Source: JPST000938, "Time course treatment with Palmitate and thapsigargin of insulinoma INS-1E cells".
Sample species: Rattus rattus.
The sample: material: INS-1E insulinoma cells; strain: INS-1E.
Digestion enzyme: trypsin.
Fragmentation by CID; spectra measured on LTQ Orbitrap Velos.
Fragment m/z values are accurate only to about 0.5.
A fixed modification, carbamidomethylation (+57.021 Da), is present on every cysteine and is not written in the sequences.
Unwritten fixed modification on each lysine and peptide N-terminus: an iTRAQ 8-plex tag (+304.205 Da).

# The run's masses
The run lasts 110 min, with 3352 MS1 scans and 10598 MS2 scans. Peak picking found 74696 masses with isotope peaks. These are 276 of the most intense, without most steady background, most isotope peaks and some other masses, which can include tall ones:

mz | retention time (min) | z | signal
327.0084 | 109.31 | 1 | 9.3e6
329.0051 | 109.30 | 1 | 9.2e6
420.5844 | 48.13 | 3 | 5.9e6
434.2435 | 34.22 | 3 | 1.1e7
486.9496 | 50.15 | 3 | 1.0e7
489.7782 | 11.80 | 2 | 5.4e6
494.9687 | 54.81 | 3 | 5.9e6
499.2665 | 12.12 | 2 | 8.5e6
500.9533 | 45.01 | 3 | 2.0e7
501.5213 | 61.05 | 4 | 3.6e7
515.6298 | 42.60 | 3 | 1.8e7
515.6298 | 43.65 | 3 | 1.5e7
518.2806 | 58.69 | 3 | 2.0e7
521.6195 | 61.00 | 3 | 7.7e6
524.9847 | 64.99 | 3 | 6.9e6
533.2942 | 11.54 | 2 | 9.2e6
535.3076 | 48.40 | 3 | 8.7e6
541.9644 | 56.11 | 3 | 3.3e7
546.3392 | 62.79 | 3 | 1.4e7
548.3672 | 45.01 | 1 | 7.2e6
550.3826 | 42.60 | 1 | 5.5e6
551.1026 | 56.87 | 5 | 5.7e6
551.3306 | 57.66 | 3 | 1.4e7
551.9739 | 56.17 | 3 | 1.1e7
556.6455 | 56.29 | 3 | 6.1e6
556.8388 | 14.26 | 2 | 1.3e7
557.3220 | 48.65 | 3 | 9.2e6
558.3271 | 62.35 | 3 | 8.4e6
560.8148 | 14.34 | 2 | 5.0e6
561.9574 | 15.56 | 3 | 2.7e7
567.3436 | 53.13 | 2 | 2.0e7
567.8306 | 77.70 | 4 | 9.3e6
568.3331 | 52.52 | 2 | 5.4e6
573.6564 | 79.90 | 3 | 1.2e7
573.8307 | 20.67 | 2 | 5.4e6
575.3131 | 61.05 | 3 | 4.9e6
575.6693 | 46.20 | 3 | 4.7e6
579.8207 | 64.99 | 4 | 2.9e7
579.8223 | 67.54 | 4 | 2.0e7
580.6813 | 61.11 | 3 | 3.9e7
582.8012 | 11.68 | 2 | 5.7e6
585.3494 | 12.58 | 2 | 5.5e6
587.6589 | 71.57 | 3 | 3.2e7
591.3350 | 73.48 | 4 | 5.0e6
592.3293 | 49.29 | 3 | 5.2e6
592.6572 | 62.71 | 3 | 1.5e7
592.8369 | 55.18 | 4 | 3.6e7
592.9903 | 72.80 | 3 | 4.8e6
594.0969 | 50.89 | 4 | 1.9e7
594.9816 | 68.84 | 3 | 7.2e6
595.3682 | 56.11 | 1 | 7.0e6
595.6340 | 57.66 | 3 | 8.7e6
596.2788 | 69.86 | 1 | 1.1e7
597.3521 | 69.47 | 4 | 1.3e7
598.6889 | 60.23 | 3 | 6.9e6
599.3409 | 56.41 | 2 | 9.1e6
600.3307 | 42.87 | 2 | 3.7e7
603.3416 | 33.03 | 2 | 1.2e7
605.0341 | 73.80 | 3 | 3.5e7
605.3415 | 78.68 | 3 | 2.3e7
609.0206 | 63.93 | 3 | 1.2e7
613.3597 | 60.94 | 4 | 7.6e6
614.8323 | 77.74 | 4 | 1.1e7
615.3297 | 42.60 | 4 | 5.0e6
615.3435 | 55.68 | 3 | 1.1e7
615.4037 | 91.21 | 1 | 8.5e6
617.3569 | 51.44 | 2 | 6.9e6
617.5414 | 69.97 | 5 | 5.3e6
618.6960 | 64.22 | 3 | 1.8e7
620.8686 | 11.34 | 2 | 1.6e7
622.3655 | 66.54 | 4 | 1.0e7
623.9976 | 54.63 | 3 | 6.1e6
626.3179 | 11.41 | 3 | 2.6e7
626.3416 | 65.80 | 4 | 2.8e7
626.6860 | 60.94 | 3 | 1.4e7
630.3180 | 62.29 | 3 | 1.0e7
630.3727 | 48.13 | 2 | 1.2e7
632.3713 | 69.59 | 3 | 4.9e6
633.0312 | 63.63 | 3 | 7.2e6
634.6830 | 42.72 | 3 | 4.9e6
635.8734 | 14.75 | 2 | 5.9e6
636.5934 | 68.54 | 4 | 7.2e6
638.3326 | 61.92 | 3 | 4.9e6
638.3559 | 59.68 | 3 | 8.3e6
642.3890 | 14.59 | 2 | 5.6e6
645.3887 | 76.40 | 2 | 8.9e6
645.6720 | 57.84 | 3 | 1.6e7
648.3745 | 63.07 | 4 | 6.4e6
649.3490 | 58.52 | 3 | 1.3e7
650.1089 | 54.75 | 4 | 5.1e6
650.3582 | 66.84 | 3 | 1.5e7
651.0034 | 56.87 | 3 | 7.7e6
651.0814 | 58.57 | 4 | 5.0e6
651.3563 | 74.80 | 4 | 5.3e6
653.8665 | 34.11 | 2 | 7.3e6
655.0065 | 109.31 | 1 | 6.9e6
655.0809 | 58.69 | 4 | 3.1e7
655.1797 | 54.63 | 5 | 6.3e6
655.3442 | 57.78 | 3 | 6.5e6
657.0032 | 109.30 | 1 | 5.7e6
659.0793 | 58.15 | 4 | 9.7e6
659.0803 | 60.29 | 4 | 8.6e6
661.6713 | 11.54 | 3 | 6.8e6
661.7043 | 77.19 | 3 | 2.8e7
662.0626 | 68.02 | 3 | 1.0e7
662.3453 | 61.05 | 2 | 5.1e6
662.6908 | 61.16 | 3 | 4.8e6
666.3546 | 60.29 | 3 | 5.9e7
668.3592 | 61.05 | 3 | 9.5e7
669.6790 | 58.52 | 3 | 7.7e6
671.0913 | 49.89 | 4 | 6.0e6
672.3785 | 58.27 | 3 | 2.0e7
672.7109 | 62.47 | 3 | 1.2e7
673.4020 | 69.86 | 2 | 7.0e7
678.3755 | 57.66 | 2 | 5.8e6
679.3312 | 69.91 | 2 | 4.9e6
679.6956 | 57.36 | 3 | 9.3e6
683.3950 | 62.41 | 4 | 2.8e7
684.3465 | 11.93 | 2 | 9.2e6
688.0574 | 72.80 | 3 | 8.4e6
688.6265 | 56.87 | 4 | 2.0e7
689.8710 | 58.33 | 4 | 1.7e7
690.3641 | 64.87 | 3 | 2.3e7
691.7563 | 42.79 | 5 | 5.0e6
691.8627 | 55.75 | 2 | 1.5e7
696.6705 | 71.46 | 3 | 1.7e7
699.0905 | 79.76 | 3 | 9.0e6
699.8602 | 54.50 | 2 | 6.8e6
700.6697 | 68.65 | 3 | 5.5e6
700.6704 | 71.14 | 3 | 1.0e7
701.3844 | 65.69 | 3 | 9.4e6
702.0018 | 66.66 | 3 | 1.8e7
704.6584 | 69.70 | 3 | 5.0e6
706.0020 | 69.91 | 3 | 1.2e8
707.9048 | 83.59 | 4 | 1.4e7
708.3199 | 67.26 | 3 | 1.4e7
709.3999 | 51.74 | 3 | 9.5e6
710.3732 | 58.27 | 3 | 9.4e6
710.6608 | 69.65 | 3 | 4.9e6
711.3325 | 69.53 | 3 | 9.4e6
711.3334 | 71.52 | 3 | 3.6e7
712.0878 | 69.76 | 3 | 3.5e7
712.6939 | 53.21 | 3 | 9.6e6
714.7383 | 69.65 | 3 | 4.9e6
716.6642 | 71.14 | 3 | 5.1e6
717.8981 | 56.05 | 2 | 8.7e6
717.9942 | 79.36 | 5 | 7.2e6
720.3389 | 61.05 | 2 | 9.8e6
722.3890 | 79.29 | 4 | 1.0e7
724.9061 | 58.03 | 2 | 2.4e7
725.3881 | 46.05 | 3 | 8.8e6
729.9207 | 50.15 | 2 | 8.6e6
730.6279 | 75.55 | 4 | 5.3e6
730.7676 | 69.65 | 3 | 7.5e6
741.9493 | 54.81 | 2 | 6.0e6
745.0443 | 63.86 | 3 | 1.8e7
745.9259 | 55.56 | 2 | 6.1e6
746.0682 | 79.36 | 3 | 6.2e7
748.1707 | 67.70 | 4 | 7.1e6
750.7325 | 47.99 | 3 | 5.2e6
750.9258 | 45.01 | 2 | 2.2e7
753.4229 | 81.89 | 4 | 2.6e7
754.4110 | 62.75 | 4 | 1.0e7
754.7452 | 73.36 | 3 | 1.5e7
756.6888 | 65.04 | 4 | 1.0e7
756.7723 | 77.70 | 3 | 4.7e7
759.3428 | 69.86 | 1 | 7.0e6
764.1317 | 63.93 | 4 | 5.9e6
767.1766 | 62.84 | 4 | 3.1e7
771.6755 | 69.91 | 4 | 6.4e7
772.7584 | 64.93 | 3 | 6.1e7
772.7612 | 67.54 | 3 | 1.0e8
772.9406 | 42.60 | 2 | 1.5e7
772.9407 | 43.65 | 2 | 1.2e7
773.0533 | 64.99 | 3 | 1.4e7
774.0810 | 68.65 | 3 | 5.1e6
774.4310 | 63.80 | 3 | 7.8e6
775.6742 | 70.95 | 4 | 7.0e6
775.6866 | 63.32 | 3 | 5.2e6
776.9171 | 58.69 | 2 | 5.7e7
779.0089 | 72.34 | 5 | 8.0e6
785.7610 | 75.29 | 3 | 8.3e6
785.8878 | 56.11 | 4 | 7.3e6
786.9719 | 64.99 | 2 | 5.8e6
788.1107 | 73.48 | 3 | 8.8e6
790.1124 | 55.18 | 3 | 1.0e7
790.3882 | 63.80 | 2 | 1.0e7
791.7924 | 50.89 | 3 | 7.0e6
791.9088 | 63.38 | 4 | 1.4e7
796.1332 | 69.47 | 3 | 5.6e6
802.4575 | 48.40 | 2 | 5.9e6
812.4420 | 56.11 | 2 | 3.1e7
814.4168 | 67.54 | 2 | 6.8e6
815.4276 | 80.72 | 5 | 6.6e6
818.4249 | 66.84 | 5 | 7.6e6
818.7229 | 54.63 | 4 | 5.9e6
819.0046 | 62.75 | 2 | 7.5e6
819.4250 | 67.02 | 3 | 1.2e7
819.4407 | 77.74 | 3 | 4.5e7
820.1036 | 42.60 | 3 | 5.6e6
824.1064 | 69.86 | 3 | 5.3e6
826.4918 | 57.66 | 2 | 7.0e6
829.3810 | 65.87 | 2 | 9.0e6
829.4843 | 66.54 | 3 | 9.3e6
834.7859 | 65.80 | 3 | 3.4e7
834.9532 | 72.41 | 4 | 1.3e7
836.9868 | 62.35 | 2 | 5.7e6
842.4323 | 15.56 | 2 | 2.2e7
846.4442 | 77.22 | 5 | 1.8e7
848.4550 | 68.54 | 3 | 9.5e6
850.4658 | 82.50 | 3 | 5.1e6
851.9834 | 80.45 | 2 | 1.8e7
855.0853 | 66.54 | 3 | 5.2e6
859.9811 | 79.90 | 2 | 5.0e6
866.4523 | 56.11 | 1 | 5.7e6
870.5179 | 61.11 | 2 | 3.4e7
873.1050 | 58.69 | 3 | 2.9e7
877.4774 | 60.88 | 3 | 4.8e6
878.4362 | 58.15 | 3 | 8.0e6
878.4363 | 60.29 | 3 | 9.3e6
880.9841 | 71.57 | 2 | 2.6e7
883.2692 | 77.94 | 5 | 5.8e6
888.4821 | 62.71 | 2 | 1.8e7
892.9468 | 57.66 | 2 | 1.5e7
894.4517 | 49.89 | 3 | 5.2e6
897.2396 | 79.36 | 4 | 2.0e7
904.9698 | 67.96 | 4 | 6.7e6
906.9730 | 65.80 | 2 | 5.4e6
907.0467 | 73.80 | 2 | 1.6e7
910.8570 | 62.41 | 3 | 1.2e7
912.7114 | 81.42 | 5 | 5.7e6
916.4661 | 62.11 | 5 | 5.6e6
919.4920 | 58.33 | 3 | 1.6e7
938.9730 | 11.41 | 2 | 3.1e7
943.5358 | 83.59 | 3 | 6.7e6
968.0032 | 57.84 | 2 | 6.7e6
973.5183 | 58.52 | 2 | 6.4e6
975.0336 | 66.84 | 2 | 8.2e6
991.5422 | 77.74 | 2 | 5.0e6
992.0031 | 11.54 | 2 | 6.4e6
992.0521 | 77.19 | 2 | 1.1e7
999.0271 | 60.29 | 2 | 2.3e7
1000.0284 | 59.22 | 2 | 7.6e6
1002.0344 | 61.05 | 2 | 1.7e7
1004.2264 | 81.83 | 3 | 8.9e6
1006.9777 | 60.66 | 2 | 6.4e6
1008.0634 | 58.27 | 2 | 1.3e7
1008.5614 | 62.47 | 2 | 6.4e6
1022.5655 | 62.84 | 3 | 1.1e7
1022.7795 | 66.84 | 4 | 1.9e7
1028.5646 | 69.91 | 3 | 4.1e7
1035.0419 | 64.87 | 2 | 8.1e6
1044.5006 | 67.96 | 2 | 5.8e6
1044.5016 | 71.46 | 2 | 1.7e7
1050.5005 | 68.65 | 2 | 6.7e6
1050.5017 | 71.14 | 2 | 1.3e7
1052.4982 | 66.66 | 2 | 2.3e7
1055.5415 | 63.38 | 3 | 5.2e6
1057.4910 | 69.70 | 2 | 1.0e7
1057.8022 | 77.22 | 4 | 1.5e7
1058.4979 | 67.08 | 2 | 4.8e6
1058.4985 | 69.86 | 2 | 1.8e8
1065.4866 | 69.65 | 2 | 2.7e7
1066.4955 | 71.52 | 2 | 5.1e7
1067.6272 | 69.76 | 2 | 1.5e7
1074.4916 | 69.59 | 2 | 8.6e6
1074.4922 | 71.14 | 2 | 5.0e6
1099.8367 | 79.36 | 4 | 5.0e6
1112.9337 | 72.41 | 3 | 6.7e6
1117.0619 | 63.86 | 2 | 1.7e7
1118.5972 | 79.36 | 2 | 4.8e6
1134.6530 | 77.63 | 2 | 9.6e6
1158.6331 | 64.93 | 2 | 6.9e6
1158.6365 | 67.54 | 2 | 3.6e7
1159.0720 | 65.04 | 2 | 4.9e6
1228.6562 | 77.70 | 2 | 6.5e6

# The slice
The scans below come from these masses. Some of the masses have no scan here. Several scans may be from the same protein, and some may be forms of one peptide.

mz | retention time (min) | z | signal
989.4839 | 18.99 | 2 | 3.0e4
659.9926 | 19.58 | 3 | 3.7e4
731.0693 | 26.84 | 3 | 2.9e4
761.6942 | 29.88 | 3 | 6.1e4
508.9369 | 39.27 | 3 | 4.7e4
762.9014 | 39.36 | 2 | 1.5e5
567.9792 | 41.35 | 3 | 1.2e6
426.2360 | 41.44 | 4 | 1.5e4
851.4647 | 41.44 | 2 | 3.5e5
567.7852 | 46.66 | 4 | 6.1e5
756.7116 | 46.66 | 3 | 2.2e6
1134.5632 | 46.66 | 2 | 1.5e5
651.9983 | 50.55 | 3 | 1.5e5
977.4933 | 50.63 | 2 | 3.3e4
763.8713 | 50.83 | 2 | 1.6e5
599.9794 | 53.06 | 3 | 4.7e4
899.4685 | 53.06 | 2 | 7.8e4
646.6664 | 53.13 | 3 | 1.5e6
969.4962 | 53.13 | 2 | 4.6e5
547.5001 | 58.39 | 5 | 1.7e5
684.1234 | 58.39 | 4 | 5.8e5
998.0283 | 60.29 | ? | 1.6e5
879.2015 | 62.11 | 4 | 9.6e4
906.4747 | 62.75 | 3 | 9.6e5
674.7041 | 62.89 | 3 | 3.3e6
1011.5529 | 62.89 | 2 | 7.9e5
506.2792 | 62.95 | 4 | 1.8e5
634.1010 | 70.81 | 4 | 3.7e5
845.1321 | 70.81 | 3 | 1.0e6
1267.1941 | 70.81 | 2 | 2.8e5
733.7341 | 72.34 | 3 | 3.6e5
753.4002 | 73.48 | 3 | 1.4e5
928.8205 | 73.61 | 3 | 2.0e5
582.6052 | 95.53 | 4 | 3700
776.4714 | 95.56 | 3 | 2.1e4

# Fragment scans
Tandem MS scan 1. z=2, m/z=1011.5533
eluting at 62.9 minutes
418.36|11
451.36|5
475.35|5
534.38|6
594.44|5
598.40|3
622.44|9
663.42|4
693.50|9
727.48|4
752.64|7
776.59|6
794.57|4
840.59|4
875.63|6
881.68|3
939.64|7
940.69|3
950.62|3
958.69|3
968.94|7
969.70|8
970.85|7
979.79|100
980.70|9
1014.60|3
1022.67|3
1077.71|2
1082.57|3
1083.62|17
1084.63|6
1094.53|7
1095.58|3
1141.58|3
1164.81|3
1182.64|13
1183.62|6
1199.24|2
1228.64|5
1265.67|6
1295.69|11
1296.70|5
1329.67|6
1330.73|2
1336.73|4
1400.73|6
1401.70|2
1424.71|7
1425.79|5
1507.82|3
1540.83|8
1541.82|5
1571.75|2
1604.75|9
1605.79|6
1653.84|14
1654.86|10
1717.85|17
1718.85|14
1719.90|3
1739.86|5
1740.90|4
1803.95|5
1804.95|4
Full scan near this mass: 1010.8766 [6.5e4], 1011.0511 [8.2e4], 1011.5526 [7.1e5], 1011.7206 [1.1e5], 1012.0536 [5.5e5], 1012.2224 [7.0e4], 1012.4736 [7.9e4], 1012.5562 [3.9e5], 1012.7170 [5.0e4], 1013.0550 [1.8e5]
Labelled peaks: 451.36: y1; 598.40: y2; 727.48: y3; 840.59: y4; 939.64: y5; 1141.58: y7; 1228.64: y8; 1329.67: y9; 1400.73: y10; 1604.75: y12; 418.36: b1; 475.35: b2; 622.44: b3; 693.50: b4; 794.57: b5; 881.68: b6; 1083.62: b8; 1182.64: b9; 1295.69: b10; 1424.71: b11; 1571.75: b12; 776.59: b5-H2O; 950.62: b7-H2O; 1164.81: b9-H2O; 594.44: a3; 1084.63: b8 iso1; 1183.62: b9 iso1; 1296.70: b10 iso1; 1330.73: y9 iso1; 1401.70: y10 iso1; 1425.79: b11 iso1; 1605.79: y12 iso1
Call: LGFATSSDVIEM[Oxidation]K (prob. 0.99)
Protein: Exosome RNA helicase MTR4 (Mtrex, A0A8I5ZXU0, Rattus norvegicus)

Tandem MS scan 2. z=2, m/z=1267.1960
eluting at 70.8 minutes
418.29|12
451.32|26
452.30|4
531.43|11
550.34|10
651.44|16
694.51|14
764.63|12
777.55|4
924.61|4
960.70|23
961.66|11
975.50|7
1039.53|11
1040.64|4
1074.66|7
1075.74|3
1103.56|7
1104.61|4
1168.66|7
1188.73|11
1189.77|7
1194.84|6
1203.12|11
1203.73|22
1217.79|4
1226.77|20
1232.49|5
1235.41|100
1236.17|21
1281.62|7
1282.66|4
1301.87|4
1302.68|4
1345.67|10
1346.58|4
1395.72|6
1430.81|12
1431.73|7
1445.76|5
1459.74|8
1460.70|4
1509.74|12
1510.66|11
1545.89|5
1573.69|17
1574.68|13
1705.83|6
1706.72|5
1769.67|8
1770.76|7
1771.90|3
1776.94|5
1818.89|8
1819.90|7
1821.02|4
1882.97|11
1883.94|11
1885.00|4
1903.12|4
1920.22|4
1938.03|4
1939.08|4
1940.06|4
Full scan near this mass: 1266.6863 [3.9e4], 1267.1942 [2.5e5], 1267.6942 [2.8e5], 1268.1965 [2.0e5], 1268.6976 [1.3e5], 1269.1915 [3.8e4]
Labelled peaks: 451.32: y1; 550.34: y2; 651.44: y3; 960.70: y6; 1074.66: y7; 1188.73: y8; 1301.87: y9; 1430.81: y10; 1545.89: y11; 418.29: b1; 531.43: b2; 694.51: b3; 1103.56: b6; 1232.49: b7; 1345.67: b8; 1459.74: b9; 1573.69: b10; 1882.97: b13; 764.63: y4 or y11-H2O^2+; 452.30: y1 iso1; 961.66: y6 iso1; 1075.74: y7 iso1; 1104.61: b6 iso1; 1189.77: y8 iso1; 1302.68: y9 iso1; 1346.58: b8 iso1; 1460.70: b9 iso1; 1574.68: b10 iso1; 1883.94: b13 iso1
Call: ILYM[Oxidation]M[Oxidation]DEINNPVLTVK (prob. 0.99)
Protein: Cytochrome c oxidase subunit 2 (Mt-co2, P00406, Rattus norvegicus)

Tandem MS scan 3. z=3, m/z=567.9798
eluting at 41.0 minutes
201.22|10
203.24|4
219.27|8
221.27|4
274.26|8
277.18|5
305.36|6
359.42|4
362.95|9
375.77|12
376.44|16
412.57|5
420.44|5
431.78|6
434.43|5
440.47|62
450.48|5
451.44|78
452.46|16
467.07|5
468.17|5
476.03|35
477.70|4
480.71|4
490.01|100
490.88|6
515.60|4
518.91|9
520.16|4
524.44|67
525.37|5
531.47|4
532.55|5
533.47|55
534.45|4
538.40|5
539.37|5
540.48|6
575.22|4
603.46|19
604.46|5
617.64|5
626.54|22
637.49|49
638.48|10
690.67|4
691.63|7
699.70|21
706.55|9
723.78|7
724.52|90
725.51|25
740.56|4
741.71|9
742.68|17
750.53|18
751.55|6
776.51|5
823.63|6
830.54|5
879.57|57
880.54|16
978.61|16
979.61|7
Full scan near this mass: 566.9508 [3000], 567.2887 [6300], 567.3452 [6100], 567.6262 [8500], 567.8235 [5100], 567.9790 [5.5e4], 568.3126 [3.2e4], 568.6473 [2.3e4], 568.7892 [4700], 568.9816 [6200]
Labelled peaks: 451.44: y1; 637.49: y3; 724.52: y4; 362.95: y4^2+; 823.63: y5; 412.57: y5^2+; 376.44: b1; 603.46: b3; 750.53: b4; 375.77: b4^2+; 879.57: b5; 440.47: b5^2+; 978.61: b6; 490.01: b6^2+; 533.47: b7^2+; 626.54: b9^2+; 434.43: y1-NH3; 706.55: y4-H2O; 524.44: b7-H2O^2+; 452.46: y1 iso1; 604.46: b3 iso1; 638.48: y3 iso1; 725.51: y4 iso1; 751.55: b4 iso1; 880.54: b5 iso1; 979.61: b6 iso1
Call: ANLM[Oxidation]EVSADK (prob. 0.99)
Protein: Lupus La protein homolog (Ssb, P38656, Rattus norvegicus)

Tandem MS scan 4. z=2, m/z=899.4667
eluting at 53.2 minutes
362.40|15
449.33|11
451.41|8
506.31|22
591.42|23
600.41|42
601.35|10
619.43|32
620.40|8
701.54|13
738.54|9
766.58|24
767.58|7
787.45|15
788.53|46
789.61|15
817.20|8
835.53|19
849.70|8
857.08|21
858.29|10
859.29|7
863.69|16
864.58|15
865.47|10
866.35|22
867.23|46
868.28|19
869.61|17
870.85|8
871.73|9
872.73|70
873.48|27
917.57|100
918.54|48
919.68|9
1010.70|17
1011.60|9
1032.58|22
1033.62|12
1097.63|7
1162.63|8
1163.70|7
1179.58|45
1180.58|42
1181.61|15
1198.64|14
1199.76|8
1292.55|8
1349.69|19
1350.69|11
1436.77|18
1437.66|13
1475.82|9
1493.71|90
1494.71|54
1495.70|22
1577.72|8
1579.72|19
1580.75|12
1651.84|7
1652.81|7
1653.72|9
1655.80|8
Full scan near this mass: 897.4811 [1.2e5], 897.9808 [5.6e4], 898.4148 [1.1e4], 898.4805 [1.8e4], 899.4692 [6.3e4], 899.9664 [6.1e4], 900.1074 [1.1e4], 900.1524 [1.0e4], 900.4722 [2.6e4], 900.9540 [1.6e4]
Labelled peaks: 600.41: y5; 701.54: y6; 788.53: y7; 917.57: y8; 1032.58: y9; 1179.58: y10; 1349.69: y12; 1436.77: y13; 362.40: b1; 449.33: b2; 506.31: b3; 619.43: b4; 766.58: b5; 1010.70: b7; 1097.63: b8; 1198.64: b9; 1162.63: y10-NH3; 591.42: a4; 738.54: a5; 620.40: b4 iso1; 767.58: b5 iso1; 789.61: y7 iso1; 918.54: y8 iso1; 1011.60: b7 iso1; 1033.62: y9 iso1; 1199.76: b9 iso1; 1350.69: y12 iso1; 1437.66: y13 iso1
Call: GSGIFDESTPVQTR (prob. 0.99)
Protein: Jupiter microtubule associated homolog 2 (Jpt2, Q5BK20, Rattus norvegicus)

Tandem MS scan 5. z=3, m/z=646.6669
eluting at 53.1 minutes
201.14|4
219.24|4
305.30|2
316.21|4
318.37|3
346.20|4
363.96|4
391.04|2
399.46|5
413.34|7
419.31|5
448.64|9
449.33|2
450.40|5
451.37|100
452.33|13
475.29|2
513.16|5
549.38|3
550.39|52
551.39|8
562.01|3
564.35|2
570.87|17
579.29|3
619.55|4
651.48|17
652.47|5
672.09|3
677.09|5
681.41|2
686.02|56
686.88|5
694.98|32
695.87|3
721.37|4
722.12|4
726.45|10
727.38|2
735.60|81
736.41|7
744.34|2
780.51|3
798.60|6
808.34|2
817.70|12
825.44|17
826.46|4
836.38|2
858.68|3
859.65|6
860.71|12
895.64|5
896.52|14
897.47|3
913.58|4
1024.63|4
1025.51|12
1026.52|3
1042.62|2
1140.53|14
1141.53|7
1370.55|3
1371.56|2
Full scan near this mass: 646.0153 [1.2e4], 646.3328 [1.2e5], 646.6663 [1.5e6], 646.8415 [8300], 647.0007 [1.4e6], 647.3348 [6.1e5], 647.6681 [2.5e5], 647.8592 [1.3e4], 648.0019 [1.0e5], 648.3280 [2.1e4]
Labelled peaks: 451.37: y1; 550.39: y2; 651.48: y3; 798.60: y4; 913.58: y5; 1042.62: y6; 419.31: b1; 579.29: b2; 726.45: b3; 825.44: b4; 1025.51: b6; 1140.53: b7; 570.87: b7^2+; 694.98: b9^2+; 744.34: b10^2+; 780.51: y4-H2O; 1024.63: y6-H2O; 686.02: b9-H2O^2+; 735.60: b10-H2O^2+; 448.64: b5^2+ or y5-H2O^2+; 896.52: b5 or y5-NH3; 452.33: y1 iso1; 652.47: y3 iso1; 727.38: b3 iso1; 826.46: b4 iso1; 1026.52: b6 iso1; 1141.53: b7 iso1
Call: NCM[Oxidation]VAEDFTVK (prob. 0.99)
Protein: Insulin-like growth factor 1 receptor (Igf1r, P24062, Rattus norvegicus)

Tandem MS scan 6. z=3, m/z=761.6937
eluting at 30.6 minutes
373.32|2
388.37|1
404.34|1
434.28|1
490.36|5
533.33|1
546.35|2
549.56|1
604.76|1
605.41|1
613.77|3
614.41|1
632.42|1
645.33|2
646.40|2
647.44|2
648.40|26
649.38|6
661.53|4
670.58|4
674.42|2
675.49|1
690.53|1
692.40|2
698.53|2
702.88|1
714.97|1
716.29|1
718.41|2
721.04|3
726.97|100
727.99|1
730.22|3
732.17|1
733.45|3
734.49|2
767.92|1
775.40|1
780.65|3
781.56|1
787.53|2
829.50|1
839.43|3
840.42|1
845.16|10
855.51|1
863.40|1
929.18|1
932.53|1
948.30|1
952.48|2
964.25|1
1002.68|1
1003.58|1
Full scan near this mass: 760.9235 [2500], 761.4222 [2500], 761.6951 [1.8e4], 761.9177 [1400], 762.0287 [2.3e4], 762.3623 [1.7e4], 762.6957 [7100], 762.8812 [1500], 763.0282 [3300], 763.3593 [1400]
Labelled peaks: -
Call: no peptide assigned

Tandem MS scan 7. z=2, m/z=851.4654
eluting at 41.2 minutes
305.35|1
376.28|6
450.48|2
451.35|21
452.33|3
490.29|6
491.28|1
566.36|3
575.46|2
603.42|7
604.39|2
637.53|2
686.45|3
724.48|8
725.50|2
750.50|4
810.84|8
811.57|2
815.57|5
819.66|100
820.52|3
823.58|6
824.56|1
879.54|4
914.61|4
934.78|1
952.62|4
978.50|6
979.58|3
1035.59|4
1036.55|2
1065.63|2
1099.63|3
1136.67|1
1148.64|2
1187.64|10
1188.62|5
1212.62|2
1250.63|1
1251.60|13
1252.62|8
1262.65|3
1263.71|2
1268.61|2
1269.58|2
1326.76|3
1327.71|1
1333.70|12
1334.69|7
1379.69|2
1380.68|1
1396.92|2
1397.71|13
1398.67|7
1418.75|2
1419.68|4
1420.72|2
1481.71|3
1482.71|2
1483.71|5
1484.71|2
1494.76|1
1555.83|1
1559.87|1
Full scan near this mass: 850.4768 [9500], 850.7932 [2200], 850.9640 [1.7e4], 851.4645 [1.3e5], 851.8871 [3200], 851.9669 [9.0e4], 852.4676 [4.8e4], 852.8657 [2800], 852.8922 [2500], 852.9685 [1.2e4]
Same neutral mass as scan 3, in a different charge state and at about the same time. Recurring here: that scan's b1, b3, b4, b5, b6, y1, y4 and y5.
Labelled peaks: 451.35: y1; 566.36: y2; 724.48: y4; 823.58: y5; 952.62: y6; 1099.63: y7; 1326.76: y9; 376.28: b1; 490.29: b2; 603.42: b3; 750.50: b4; 879.54: b5; 978.50: b6; 1065.63: b7; 1136.67: b8; 1251.60: b9; 575.46: a3; 452.33: y1 iso1; 491.28: b2 iso1; 604.39: b3 iso1; 725.50: y4 iso1; 824.56: y5 iso1; 979.58: b6 iso1; 1252.62: b9 iso1; 1327.71: y9 iso1
Call: ANLM[Oxidation]EVSADK (prob. 0.99)
Protein: Lupus La protein homolog (Ssb, P38656, Rattus norvegicus)

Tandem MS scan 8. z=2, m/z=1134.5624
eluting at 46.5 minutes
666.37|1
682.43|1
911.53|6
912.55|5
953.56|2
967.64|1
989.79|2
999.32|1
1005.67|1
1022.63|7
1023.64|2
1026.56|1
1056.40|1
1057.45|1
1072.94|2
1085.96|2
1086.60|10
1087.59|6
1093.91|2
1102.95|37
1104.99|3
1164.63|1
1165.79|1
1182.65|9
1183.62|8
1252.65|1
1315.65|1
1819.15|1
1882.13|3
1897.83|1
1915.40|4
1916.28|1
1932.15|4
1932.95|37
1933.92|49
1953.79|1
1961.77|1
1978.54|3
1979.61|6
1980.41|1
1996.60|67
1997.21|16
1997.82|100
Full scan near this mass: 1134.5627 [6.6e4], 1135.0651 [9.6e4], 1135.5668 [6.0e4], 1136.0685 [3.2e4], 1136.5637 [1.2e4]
Labelled peaks: 1182.65: y10; 1086.60: b7; 1882.13: b14; 1997.21: b15; 1087.59: b7 iso1; 1183.62: y10 iso1
Call: TLFGTM[Oxidation]DTQPPRSEDPR (prob. 0.90)
Protein: Solute carrier family 35 member G2 (Slc35g2, Q5M7A3, Rattus norvegicus)

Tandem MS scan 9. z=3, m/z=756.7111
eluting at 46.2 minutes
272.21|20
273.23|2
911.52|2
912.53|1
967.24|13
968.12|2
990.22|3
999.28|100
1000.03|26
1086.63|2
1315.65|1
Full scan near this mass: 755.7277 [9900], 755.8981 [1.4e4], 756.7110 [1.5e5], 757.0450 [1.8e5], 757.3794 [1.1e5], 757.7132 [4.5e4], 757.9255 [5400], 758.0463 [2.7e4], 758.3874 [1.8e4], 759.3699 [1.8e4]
Labelled peaks: 272.21: y2; 1086.63: b7; 1315.65: b9; 999.28: b15^2+; 990.22: b15-H2O^2+
Call: TLFGTM[Oxidation]DTQPPRSEDPR (prob. 0.60); else none of these (prob. 0.40)
Protein: Solute carrier family 35 member G2 (Slc35g2, Q5M7A3, Rattus norvegicus), if the peptide is right

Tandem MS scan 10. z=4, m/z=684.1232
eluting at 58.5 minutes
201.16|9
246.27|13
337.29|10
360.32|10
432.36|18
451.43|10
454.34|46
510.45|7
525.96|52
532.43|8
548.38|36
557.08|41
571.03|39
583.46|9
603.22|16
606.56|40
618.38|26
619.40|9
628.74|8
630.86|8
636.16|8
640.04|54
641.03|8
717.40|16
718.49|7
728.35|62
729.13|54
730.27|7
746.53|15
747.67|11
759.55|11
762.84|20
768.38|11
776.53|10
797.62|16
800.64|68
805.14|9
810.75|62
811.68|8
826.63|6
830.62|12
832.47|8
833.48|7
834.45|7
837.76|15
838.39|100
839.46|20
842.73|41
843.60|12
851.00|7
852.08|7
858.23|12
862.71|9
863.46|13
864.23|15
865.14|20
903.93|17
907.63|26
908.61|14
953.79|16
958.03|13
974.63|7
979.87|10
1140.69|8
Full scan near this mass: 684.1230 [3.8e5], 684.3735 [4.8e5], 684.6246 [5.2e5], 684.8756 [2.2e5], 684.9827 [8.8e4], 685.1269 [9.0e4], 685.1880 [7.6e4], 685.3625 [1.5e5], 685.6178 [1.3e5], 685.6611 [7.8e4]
Labelled peaks: 246.27: y2; 432.36: y4; 618.38: y6; 525.96: y7^2+; 583.46: y8^2+; 640.04: y9^2+; 797.62: y12^2+; 979.87: y16^2+; 532.43: b2; 776.53: b4; 1140.69: b8; 571.03: b8^2+; 606.56: b9^2+; 728.35: b11^2+; 842.73: b13^2+; 768.38: b16^3+; 619.40: y6 iso1
Call: ARPFPD[Dehydrated]GLAEDIDKGEVSAR (prob. 0.85); else none of these (prob. 0.15)
Protein: Elongation factor 2 (Eef2, P05197, Rattus norvegicus)

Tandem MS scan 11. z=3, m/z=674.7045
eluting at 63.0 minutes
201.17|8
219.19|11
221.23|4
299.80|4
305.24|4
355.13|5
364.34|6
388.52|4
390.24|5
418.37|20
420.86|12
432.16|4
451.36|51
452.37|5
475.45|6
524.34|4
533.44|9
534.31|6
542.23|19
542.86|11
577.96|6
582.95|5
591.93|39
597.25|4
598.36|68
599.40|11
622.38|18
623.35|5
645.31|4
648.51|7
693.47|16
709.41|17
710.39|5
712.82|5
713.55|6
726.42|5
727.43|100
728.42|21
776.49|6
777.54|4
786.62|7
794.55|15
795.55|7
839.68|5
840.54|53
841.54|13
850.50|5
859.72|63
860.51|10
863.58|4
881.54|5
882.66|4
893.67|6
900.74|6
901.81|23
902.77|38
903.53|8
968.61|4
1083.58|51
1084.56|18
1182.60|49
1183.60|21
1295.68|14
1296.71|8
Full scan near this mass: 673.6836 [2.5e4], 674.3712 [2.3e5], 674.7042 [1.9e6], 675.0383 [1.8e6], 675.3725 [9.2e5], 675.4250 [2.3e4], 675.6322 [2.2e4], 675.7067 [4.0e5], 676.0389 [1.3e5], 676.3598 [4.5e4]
Same neutral mass as scan 1, at another charge and at about the same time. Recurring here: that scan's b6, b8, b9, b10, y1, y2, y3 and y4.
Labelled peaks: 451.36: y1; 598.36: y2; 299.80: y2^2+; 727.43: y3; 364.34: y3^2+; 840.54: y4; 420.86: y4^2+; 418.37: b1; 475.45: b2; 622.38: b3; 693.47: b4; 794.55: b5; 881.54: b6; 968.61: b7; 1083.58: b8; 542.23: b8^2+; 1182.60: b9; 591.93: b9^2+; 1295.68: b10; 648.51: b10^2+; 712.82: b11^2+; 786.62: b12^2+; 709.41: y3-H2O; 776.49: b5-H2O; 863.58: b6-H2O; 533.44: b8-H2O^2+; 582.95: b9-H2O^2+; 390.24: a1; 452.37: y1 iso1; 599.40: y2 iso1; 623.35: b3 iso1; 728.42: y3 iso1; 795.55: b5 iso1; 841.54: y4 iso1; 882.66: b6 iso1; 1084.56: b8 iso1; 1183.60: b9 iso1; 1296.71: b10 iso1
Call: LGFATSSDVIEM[Oxidation]K (prob. 0.99)
Protein: Exosome RNA helicase MTR4 (Mtrex, A0A8I5ZXU0, Rattus norvegicus)

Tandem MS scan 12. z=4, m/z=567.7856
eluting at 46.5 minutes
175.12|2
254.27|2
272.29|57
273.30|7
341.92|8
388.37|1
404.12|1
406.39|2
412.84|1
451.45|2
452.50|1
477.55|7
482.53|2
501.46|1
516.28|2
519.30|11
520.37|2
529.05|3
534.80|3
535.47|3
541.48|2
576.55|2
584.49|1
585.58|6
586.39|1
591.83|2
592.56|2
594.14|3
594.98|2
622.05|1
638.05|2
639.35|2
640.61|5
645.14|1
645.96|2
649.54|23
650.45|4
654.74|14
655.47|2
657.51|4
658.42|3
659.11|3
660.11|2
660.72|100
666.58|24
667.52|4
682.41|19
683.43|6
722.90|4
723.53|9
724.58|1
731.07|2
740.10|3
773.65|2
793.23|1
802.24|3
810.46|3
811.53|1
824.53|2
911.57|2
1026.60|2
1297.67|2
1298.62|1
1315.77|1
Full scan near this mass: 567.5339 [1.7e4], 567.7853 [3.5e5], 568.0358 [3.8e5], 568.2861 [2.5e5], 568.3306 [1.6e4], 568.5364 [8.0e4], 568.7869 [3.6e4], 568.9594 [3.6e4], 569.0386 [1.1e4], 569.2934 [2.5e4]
Labelled peaks: 175.12: y1; 272.29: y2; 477.55: y8^2+; 722.90: y12^2+; 802.24: y14^2+; 519.30: b2; 666.58: b3; 723.53: b4; 640.61: y11-H2O^2+; 649.54: y11^2+ or b9-H2O^2+; 520.37: b2 iso1; 667.52: b3 iso1; 724.58: b4 iso1
Call: TLFGTM[Oxidation]DTQPPRSEDPR (prob. 0.99)
Protein: Solute carrier family 35 member G2 (Slc35g2, Q5M7A3, Rattus norvegicus)

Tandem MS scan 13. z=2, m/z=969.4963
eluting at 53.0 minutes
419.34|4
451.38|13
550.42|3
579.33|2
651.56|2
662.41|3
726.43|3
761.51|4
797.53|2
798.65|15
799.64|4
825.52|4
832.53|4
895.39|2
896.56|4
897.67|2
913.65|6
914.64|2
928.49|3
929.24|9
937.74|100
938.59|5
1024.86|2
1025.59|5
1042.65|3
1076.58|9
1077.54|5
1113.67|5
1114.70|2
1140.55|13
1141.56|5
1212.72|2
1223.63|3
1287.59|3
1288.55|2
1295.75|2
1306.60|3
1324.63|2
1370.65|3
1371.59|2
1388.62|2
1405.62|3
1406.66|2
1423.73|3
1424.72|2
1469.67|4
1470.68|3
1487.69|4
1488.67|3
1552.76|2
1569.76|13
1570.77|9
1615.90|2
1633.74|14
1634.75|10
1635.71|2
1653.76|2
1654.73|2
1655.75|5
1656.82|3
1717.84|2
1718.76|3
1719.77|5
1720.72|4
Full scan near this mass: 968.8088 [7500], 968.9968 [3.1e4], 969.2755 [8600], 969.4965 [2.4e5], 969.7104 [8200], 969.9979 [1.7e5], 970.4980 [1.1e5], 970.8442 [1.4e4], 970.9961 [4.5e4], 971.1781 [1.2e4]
Same neutral mass as scan 5, at another charge and at about the same time. Recurring here: scan 5's b4, b7, y1, y2, y3, y4, y5 and y6.
Labelled peaks: 451.38: y1; 550.42: y2; 651.56: y3; 798.65: y4; 913.65: y5; 1042.65: y6; 1113.67: y7; 1212.72: y8; 419.34: b1; 579.33: b2; 726.43: b3; 825.52: b4; 1140.55: b7; 1287.59: b8; 1388.62: b9; 1487.69: b10; 1370.65: b9-H2O; 1469.67: b10-H2O; 797.53: a4; 799.64: y4 iso1; 914.64: y5 iso1; 1114.70: y7 iso1; 1141.56: b7 iso1; 1288.55: b8 iso1; 1488.67: b10 iso1
Call: NCM[Oxidation]VAEDFTVK (prob. 0.99)
Protein: Insulin-like growth factor 1 receptor (Igf1r, P24062, Rattus norvegicus)

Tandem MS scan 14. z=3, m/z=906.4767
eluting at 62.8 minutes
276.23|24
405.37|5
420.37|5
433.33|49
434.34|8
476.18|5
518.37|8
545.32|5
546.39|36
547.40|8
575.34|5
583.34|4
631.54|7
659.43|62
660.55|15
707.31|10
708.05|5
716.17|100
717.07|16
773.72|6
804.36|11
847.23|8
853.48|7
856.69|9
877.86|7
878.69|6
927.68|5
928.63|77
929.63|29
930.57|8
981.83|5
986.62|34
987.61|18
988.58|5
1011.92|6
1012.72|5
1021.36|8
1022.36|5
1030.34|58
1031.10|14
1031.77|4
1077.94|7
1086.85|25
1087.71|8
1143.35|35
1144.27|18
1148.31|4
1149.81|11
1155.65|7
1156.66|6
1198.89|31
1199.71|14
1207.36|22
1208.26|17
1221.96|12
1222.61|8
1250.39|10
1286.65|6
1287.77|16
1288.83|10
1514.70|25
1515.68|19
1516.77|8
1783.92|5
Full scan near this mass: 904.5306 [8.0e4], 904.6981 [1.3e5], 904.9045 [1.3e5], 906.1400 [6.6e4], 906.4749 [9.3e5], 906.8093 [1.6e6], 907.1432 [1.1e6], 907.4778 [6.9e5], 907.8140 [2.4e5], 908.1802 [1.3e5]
Labelled peaks: 276.23: y2; 476.18: y4; 575.34: y5; 986.62: y9; 716.17: y13^2+; 773.72: y14^2+; 847.23: y15^2+; 981.83: y18^2+; 1030.34: y19^2+; 1086.85: y20^2+; 1143.35: y21^2+; 433.33: b1; 546.39: b2; 928.63: b6; 1287.77: b9; 1221.96: b20^2+; 1155.65: b8-NH3; 1148.31: b19-H2O^2+; 518.37: a2; 631.54: a3; 434.34: b1 iso1; 547.40: b2 iso1; 929.63: b6 iso1; 987.61: y9 iso1; 1156.66: b8-NH3 iso1; 1288.83: b9 iso1
Call: QILPGDPFDNSSRPSQVVAETR (prob. 0.99)
Protein: Elongation factor 2 (Eef2, P05197, Rattus norvegicus)

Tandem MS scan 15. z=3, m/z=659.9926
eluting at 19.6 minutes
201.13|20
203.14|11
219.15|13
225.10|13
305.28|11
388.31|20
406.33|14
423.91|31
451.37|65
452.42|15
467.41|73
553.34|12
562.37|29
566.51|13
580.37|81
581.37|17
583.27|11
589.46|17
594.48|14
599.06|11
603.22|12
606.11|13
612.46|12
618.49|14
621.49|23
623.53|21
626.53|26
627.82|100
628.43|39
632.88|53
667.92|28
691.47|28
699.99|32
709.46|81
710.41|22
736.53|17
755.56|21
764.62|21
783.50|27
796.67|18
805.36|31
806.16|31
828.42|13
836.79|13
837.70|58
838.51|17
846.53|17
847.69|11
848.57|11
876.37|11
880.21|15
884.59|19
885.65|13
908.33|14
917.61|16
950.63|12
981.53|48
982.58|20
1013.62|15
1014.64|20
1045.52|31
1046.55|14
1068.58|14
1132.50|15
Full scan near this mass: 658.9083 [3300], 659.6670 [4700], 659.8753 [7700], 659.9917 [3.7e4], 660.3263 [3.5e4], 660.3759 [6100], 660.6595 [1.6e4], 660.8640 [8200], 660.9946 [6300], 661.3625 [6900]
Labelled peaks: 451.37: y1; 580.37: y2; 709.46: y3; 846.53: y4; 423.91: y4^2+; 467.41: y5^2+; 406.33: b1; 553.34: b2; 783.50: b4; 1045.52: b6; 1132.50: b7; 699.99: b9^2+; 764.62: b10^2+; 562.37: y2-H2O; 626.53: b8-H2O^2+ or a3; 755.56: b10-H2O^2+ or a4; 452.42: y1 iso1; 581.37: y2 iso1; 710.41: y3 iso1; 847.69: y4 iso1; 1046.55: b6 iso1
Call: TFTEM[Oxidation]DSHEEK (prob. 0.99)
Protein: Coatomer subunit delta (Arcn1, Q66H80, Rattus norvegicus)

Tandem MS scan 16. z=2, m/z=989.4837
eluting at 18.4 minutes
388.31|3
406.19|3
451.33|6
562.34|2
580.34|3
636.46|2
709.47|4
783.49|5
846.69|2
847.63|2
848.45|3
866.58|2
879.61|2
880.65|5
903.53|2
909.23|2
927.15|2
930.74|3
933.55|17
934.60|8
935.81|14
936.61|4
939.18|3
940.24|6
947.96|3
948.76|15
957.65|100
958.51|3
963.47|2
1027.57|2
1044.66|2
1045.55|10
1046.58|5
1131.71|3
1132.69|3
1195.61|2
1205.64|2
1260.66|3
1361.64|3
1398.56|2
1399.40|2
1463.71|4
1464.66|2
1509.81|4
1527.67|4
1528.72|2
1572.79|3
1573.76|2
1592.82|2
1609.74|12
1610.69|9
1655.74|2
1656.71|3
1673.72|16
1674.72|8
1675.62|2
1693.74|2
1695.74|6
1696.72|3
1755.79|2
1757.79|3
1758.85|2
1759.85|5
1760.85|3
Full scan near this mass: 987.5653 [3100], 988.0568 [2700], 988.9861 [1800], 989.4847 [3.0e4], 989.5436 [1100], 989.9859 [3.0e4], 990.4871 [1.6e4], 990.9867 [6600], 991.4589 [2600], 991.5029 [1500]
Same neutral mass as scan 15, at another charge. Shared peaks include scan 15's b1, b4, b6, y1, y2 and y3.
Labelled peaks: 451.33: y1; 580.34: y2; 709.47: y3; 933.55: y5; 1195.61: y7; 1572.79: y10; 406.19: b1; 783.49: b4; 1045.55: b6; 1527.67: b10; 562.34: y2-H2O; 636.46: b3-H2O; 1027.57: b6-H2O; 1509.81: b10-H2O; 934.60: y5 iso1; 1046.58: b6 iso1; 1528.72: b10 iso1; 1573.76: y10 iso1
Call: TFTEM[Oxidation]DSHEEK (prob. 0.99)
Protein: Coatomer subunit delta (Arcn1, Q66H80, Rattus norvegicus)

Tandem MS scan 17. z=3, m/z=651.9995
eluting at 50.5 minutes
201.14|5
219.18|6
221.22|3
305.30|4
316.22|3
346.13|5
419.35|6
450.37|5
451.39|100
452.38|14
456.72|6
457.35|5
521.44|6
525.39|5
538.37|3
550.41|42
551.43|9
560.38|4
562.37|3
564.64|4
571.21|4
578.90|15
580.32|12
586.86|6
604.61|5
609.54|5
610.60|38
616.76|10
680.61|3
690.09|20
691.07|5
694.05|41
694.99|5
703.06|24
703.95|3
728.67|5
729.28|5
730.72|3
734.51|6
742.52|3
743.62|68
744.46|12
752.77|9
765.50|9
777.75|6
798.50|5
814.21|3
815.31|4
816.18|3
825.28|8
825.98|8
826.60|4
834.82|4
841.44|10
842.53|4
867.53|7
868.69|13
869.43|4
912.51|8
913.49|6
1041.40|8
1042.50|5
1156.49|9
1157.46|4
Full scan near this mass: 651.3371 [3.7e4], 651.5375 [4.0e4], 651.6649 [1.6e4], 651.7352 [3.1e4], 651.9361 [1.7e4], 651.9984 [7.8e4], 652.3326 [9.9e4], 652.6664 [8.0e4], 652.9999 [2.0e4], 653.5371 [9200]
Against scan 5, the neutral mass is about 16.00 Da heavier. Shared peaks include scan 5's b1, y1, y2 and y4. Shifted by that mass, divided by the ion's charge: that scan's b3 to 742.52, b4 to 841.44, b6 to 1041.40, b7 to 1156.49, b7^2+ to 578.90.
Labelled peaks: 451.39: y1; 550.41: y2; 798.50: y4; 419.35: b1; 742.52: b3; 841.44: b4; 912.51: b5; 1041.40: b6; 521.44: b6^2+; 1156.49: b7; 578.90: b7^2+; 703.06: b9^2+; 752.77: b10^2+; 562.37: b2-NH3; 694.05: b9-H2O^2+; 743.62: b10-H2O^2+; 452.38: y1 iso1; 551.43: y2 iso1; 842.53: b4 iso1; 1157.46: b7 iso1
Call: NCM[Dioxidation]VAEDFTVK (prob. 0.90)
Protein: Insulin-like growth factor 1 receptor (Igf1r, P24062, Rattus norvegicus)

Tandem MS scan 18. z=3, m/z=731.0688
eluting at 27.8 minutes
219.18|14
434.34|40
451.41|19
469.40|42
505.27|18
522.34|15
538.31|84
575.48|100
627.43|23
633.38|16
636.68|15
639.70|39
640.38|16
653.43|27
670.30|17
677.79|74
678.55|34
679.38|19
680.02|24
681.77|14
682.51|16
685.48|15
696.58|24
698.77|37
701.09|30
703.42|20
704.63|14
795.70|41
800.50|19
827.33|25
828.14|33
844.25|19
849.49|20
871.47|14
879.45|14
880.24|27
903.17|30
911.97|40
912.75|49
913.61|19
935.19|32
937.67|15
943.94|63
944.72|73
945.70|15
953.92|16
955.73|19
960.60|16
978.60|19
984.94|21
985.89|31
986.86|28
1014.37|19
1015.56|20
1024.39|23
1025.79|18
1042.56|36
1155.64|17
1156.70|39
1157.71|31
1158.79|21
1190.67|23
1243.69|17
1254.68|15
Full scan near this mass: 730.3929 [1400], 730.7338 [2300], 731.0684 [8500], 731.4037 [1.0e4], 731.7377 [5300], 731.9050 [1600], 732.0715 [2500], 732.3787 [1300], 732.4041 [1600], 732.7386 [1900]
Labelled peaks: 451.41: y1; 538.31: y2; 653.43: y3; 800.50: y4; 1042.56: y6; 1254.68: y8; 844.25: y9^2+; 879.45: y10^2+; 434.34: b1; 505.27: b2; 937.67: b3; 469.40: b3^2+; 575.48: b5^2+; 639.70: b6^2+; 696.58: b7^2+
Call: EAKPDELM[Oxidation]DSK (prob. 0.95)
Protein: Vesicle-associated membrane protein-associated protein A (Vapa, Q9Z270, Rattus norvegicus)

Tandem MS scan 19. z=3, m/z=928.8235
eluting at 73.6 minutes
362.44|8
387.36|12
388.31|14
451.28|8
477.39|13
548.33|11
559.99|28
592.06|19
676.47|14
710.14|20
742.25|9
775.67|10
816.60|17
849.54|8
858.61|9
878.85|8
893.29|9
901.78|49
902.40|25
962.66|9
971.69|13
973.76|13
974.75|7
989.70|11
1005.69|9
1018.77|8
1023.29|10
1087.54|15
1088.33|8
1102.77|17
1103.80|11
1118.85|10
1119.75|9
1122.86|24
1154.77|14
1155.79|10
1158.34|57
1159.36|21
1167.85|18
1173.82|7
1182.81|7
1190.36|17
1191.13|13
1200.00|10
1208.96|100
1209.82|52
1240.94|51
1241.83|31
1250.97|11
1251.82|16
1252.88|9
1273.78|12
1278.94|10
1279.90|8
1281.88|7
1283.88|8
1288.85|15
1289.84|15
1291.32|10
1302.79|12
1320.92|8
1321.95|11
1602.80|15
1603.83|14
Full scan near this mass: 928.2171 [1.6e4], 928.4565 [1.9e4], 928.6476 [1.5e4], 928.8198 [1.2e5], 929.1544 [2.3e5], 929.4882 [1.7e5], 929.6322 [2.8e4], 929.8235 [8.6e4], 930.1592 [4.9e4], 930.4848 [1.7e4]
Labelled peaks: 451.28: y3; 1182.81: y9; 592.06: y9^2+; 742.25: y12^2+; 1005.69: y17^2+; 1154.77: y20^2+; 1190.36: y21^2+; 477.39: b2; 548.33: b3; 676.47: b4; 775.67: b5; 989.70: b7; 1102.77: b8; 1173.82: b9; 1302.79: b10; 1602.80: b13; 1167.85: b19^2+; 1240.94: b20^2+; 858.61: b6-H2O; 971.69: b7-H2O; 1103.80: b8 iso1; 1603.83: b13 iso1
Call: TAAQVTLLAEQGDRLYGLEM[Oxidation]ER (prob. 0.99)
Protein: Kinesin-like protein KIFC1 (Kifc1, Q5XI63, Rattus norvegicus)

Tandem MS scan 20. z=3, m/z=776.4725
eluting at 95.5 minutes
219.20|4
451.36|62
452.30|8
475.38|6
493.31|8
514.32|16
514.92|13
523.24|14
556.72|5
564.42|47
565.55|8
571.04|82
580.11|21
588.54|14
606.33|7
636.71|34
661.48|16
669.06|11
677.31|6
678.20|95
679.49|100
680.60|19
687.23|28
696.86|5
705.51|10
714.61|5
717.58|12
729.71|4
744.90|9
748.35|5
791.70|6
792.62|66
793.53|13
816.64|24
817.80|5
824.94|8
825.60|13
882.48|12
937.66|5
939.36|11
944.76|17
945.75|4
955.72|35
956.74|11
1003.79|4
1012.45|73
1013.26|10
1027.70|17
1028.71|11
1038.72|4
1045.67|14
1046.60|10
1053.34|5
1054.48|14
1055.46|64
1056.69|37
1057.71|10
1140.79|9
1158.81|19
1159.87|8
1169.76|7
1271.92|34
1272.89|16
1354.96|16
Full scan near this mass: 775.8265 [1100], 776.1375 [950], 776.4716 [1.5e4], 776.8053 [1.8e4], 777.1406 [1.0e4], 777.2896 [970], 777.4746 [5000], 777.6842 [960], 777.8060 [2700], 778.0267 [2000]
Labelled peaks: 451.36: y1; 564.42: y2; 679.49: y3; 792.62: y4; 955.72: y5; 1056.69: y6; 1169.76: y7; 475.38: b2; 588.54: b3; 717.58: b4; 816.64: b5; 944.76: b6; 1045.67: b7; 523.24: b7^2+; 1158.81: b8; 580.11: b8^2+; 1271.92: b9; 636.71: b9^2+; 687.23: b10^2+; 882.48: b13^2+; 939.36: b14^2+; 661.48: y3-H2O; 937.66: y5-H2O; 1038.72: y6-H2O; 1027.70: b7-H2O; 514.32: b7-H2O^2+; 1140.79: b8-H2O; 571.04: b8-H2O^2+; 1354.96: b10-H2O; 678.20: b10-H2O^2+; 452.30: y1 iso1; 565.55: y2 iso1; 680.60: y3 iso1; 793.53: y4 iso1; 817.80: b5 iso1; 945.75: b6 iso1; 956.74: y5 iso1; 1028.71: b7-H2O iso1; 1046.60: b7 iso1; 1057.71: y6 iso1; 1159.87: b8 iso1; 1272.89: b9 iso1
Call: AVIEVQTLITYLDLK (prob. 0.99)
Protein: BAG family molecular chaperone regulator 5 (Bag5, Q5QJC9, Rattus norvegicus)

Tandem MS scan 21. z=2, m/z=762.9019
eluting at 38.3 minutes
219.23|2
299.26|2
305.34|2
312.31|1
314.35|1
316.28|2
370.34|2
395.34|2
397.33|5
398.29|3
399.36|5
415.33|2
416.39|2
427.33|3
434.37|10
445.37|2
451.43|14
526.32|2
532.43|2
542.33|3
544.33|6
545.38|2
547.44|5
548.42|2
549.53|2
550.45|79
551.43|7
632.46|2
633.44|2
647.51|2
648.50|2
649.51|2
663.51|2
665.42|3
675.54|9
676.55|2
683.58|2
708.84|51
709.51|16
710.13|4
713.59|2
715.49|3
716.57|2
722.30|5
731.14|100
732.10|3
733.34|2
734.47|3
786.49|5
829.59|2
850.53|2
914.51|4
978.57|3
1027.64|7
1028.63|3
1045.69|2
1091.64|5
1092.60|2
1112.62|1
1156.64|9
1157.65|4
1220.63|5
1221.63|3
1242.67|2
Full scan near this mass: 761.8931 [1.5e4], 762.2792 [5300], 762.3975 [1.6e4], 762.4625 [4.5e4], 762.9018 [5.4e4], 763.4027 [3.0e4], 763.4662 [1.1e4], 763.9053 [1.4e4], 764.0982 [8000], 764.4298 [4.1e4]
Labelled peaks: 416.39: y3; 632.46: y5; 850.53: y7; 978.57: y8; 434.37: b1; 547.44: b2; 675.54: b3; 399.36: y3-NH3; 1220.63: b8-NH3; 548.42: b2 iso1; 676.55: b3 iso1; 1221.63: b8-NH3 iso1
Call: ELQAM[Oxidation]SEQLR (prob. 0.90)
Protein: RAN binding protein 9 (Ranbp9, A0A8I5Y176, Rattus norvegicus)

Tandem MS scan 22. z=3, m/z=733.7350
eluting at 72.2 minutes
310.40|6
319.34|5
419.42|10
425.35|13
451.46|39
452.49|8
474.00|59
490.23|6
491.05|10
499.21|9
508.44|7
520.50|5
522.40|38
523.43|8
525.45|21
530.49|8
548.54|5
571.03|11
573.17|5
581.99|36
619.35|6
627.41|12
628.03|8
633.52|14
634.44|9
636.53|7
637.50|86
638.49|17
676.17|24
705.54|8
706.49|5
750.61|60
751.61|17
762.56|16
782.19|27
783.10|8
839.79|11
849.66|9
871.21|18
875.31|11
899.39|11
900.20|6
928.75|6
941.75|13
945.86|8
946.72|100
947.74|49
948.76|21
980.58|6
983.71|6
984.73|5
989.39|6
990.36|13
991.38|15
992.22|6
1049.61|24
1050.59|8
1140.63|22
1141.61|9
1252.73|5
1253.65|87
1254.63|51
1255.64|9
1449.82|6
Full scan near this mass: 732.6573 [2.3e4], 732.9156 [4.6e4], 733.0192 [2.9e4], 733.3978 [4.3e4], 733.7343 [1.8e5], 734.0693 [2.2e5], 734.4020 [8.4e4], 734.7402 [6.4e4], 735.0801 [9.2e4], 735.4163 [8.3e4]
Labelled peaks: 451.46: y1; 522.40: y2; 637.50: y3; 319.34: y3^2+; 750.61: y4; 849.66: y5; 425.35: y5^2+; 946.72: y6; 474.00: y6^2+; 530.49: y7^2+; 419.42: b1; 520.50: b2; 633.52: b3; 762.56: b4; 980.58: b5; 491.05: b5^2+; 1140.63: b6; 571.03: b6^2+; 1253.65: b7; 627.41: b7^2+; 676.17: b8^2+; 1449.82: b9; 782.19: b10^2+; 839.79: b11^2+; 875.31: b12^2+; 928.75: y6-H2O; 452.49: y1 iso1; 523.43: y2 iso1; 638.49: y3 iso1; 751.61: y4 iso1; 947.74: y6 iso1; 1141.61: b6 iso1; 1254.63: b7 iso1
Call: NTLEW[Dioxidation]CLPVIDAK (prob. 0.90)
Protein: Coatomer subunit delta (Arcn1, Q66H80, Rattus norvegicus)

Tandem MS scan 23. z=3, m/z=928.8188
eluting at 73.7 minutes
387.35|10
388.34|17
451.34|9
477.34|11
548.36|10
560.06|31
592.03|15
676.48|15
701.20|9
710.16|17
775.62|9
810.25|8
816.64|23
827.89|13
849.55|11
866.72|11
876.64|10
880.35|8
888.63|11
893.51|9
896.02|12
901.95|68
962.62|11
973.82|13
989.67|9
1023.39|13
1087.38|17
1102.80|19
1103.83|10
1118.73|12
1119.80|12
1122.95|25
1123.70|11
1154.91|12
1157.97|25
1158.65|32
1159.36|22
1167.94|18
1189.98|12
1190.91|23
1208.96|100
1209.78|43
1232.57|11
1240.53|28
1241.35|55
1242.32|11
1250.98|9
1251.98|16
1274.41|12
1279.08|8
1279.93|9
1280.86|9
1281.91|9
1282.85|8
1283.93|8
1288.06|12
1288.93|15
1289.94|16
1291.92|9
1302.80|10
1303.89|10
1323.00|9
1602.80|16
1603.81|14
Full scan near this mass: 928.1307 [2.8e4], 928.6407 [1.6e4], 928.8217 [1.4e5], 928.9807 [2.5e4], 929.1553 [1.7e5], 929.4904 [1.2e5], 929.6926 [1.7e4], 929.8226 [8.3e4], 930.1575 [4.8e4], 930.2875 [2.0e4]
Same precursor as scan 19 and at about the same time. Shared peaks include scan 19's b8, b10, b13, b19^2+, b20^2+, y3, y9^2+ and y20^2+.
Labelled peaks: 451.34: y3; 592.03: y9^2+; 1154.91: y20^2+; 477.34: b2; 548.36: b3; 676.48: b4; 775.62: b5; 876.64: b6; 989.67: b7; 1102.80: b8; 1302.80: b10; 1602.80: b13; 880.35: b14^2+; 1167.94: b19^2+; 1241.35: b20^2+; 1158.65: b19-H2O^2+; 1103.83: b8 iso1; 1303.89: b10 iso1; 1603.81: b13 iso1
Call: TAAQVTLLAEQGDRLYGLEM[Oxidation]ER (prob. 0.99)
Protein: Kinesin-like protein KIFC1 (Kifc1, Q5XI63, Rattus norvegicus)

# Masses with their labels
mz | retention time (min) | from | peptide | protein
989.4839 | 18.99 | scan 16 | TFTEM[Oxidation]DSHEEK | Arcn1
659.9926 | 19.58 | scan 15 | TFTEM[Oxidation]DSHEEK | Arcn1
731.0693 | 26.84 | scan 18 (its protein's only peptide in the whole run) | EAKPDELM[Oxidation]DSK | Vapa (rests on one peptide)
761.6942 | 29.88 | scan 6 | no label | -
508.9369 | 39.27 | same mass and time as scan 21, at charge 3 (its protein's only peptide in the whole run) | ELQAM[Oxidation]SEQLR | Ranbp9 (rests on one peptide)
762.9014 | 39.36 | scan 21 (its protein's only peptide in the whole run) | ELQAM[Oxidation]SEQLR | Ranbp9 (rests on one peptide)
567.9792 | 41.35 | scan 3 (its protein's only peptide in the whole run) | ANLM[Oxidation]EVSADK | Ssb (rests on one peptide)
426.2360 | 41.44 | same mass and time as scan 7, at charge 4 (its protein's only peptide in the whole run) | ANLM[Oxidation]EVSADK | Ssb (rests on one peptide)
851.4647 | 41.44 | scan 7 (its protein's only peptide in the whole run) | ANLM[Oxidation]EVSADK | Ssb (rests on one peptide)
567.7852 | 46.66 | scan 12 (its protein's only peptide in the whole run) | TLFGTM[Oxidation]DTQPPRSEDPR | Slc35g2 (rests on one peptide)
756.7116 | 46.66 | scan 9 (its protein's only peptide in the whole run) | TLFGTM[Oxidation]DTQPPRSEDPR (uncertain) | Slc35g2, if the peptide is right (rests on one peptide)
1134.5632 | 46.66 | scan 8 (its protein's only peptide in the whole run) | TLFGTM[Oxidation]DTQPPRSEDPR | Slc35g2 (rests on one peptide)
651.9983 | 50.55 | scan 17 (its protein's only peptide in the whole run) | NCM[Dioxidation]VAEDFTVK | Igf1r (rests on one peptide)
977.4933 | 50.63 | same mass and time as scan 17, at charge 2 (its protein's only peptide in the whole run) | NCM[Dioxidation]VAEDFTVK | Igf1r (rests on one peptide)
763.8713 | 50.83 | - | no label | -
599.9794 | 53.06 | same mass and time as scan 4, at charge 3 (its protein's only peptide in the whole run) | GSGIFDESTPVQTR | Jpt2 (rests on one peptide)
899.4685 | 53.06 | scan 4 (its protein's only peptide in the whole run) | GSGIFDESTPVQTR | Jpt2 (rests on one peptide)
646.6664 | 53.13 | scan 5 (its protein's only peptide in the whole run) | NCM[Oxidation]VAEDFTVK | Igf1r (rests on one peptide)
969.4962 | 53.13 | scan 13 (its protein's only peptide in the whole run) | NCM[Oxidation]VAEDFTVK | Igf1r (rests on one peptide)
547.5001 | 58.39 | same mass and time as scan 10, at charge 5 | ARPFPD[Dehydrated]GLAEDIDKGEVSAR | Eef2
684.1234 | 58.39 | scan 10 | ARPFPD[Dehydrated]GLAEDIDKGEVSAR | Eef2
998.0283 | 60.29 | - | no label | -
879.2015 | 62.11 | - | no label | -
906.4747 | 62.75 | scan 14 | QILPGDPFDNSSRPSQVVAETR | Eef2
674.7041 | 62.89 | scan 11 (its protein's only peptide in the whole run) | LGFATSSDVIEM[Oxidation]K | Mtrex (rests on one peptide)
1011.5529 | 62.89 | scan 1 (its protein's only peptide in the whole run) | LGFATSSDVIEM[Oxidation]K | Mtrex (rests on one peptide)
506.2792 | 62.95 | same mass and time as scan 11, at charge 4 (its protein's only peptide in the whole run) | LGFATSSDVIEM[Oxidation]K | Mtrex (rests on one peptide)
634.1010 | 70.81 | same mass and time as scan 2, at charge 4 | ILYM[Oxidation]M[Oxidation]DEINNPVLTVK | Mt-co2
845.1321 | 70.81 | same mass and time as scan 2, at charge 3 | ILYM[Oxidation]M[Oxidation]DEINNPVLTVK | Mt-co2
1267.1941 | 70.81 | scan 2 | ILYM[Oxidation]M[Oxidation]DEINNPVLTVK | Mt-co2
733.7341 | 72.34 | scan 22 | NTLEW[Dioxidation]CLPVIDAK | Arcn1
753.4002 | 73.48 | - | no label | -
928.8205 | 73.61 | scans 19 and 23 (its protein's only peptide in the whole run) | TAAQVTLLAEQGDRLYGLEM[Oxidation]ER | Kifc1 (rests on one peptide)
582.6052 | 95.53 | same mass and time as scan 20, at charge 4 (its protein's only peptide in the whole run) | AVIEVQTLITYLDLK | Bag5 (rests on one peptide)
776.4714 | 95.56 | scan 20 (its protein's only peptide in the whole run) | AVIEVQTLITYLDLK | Bag5 (rests on one peptide)

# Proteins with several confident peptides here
- Scans 10 and 14: 2 peptides of Elongation factor 2 (Eef2, P05197, Rattus norvegicus). These scans cover residues 606-625 and 818-839 of its 858 residues.
- Scans 15, 16 and 22: 2 peptides of Coatomer subunit delta (Arcn1, Q66H80, Rattus norvegicus). These scans cover residues 132-142 and 436-448 of its 511 residues.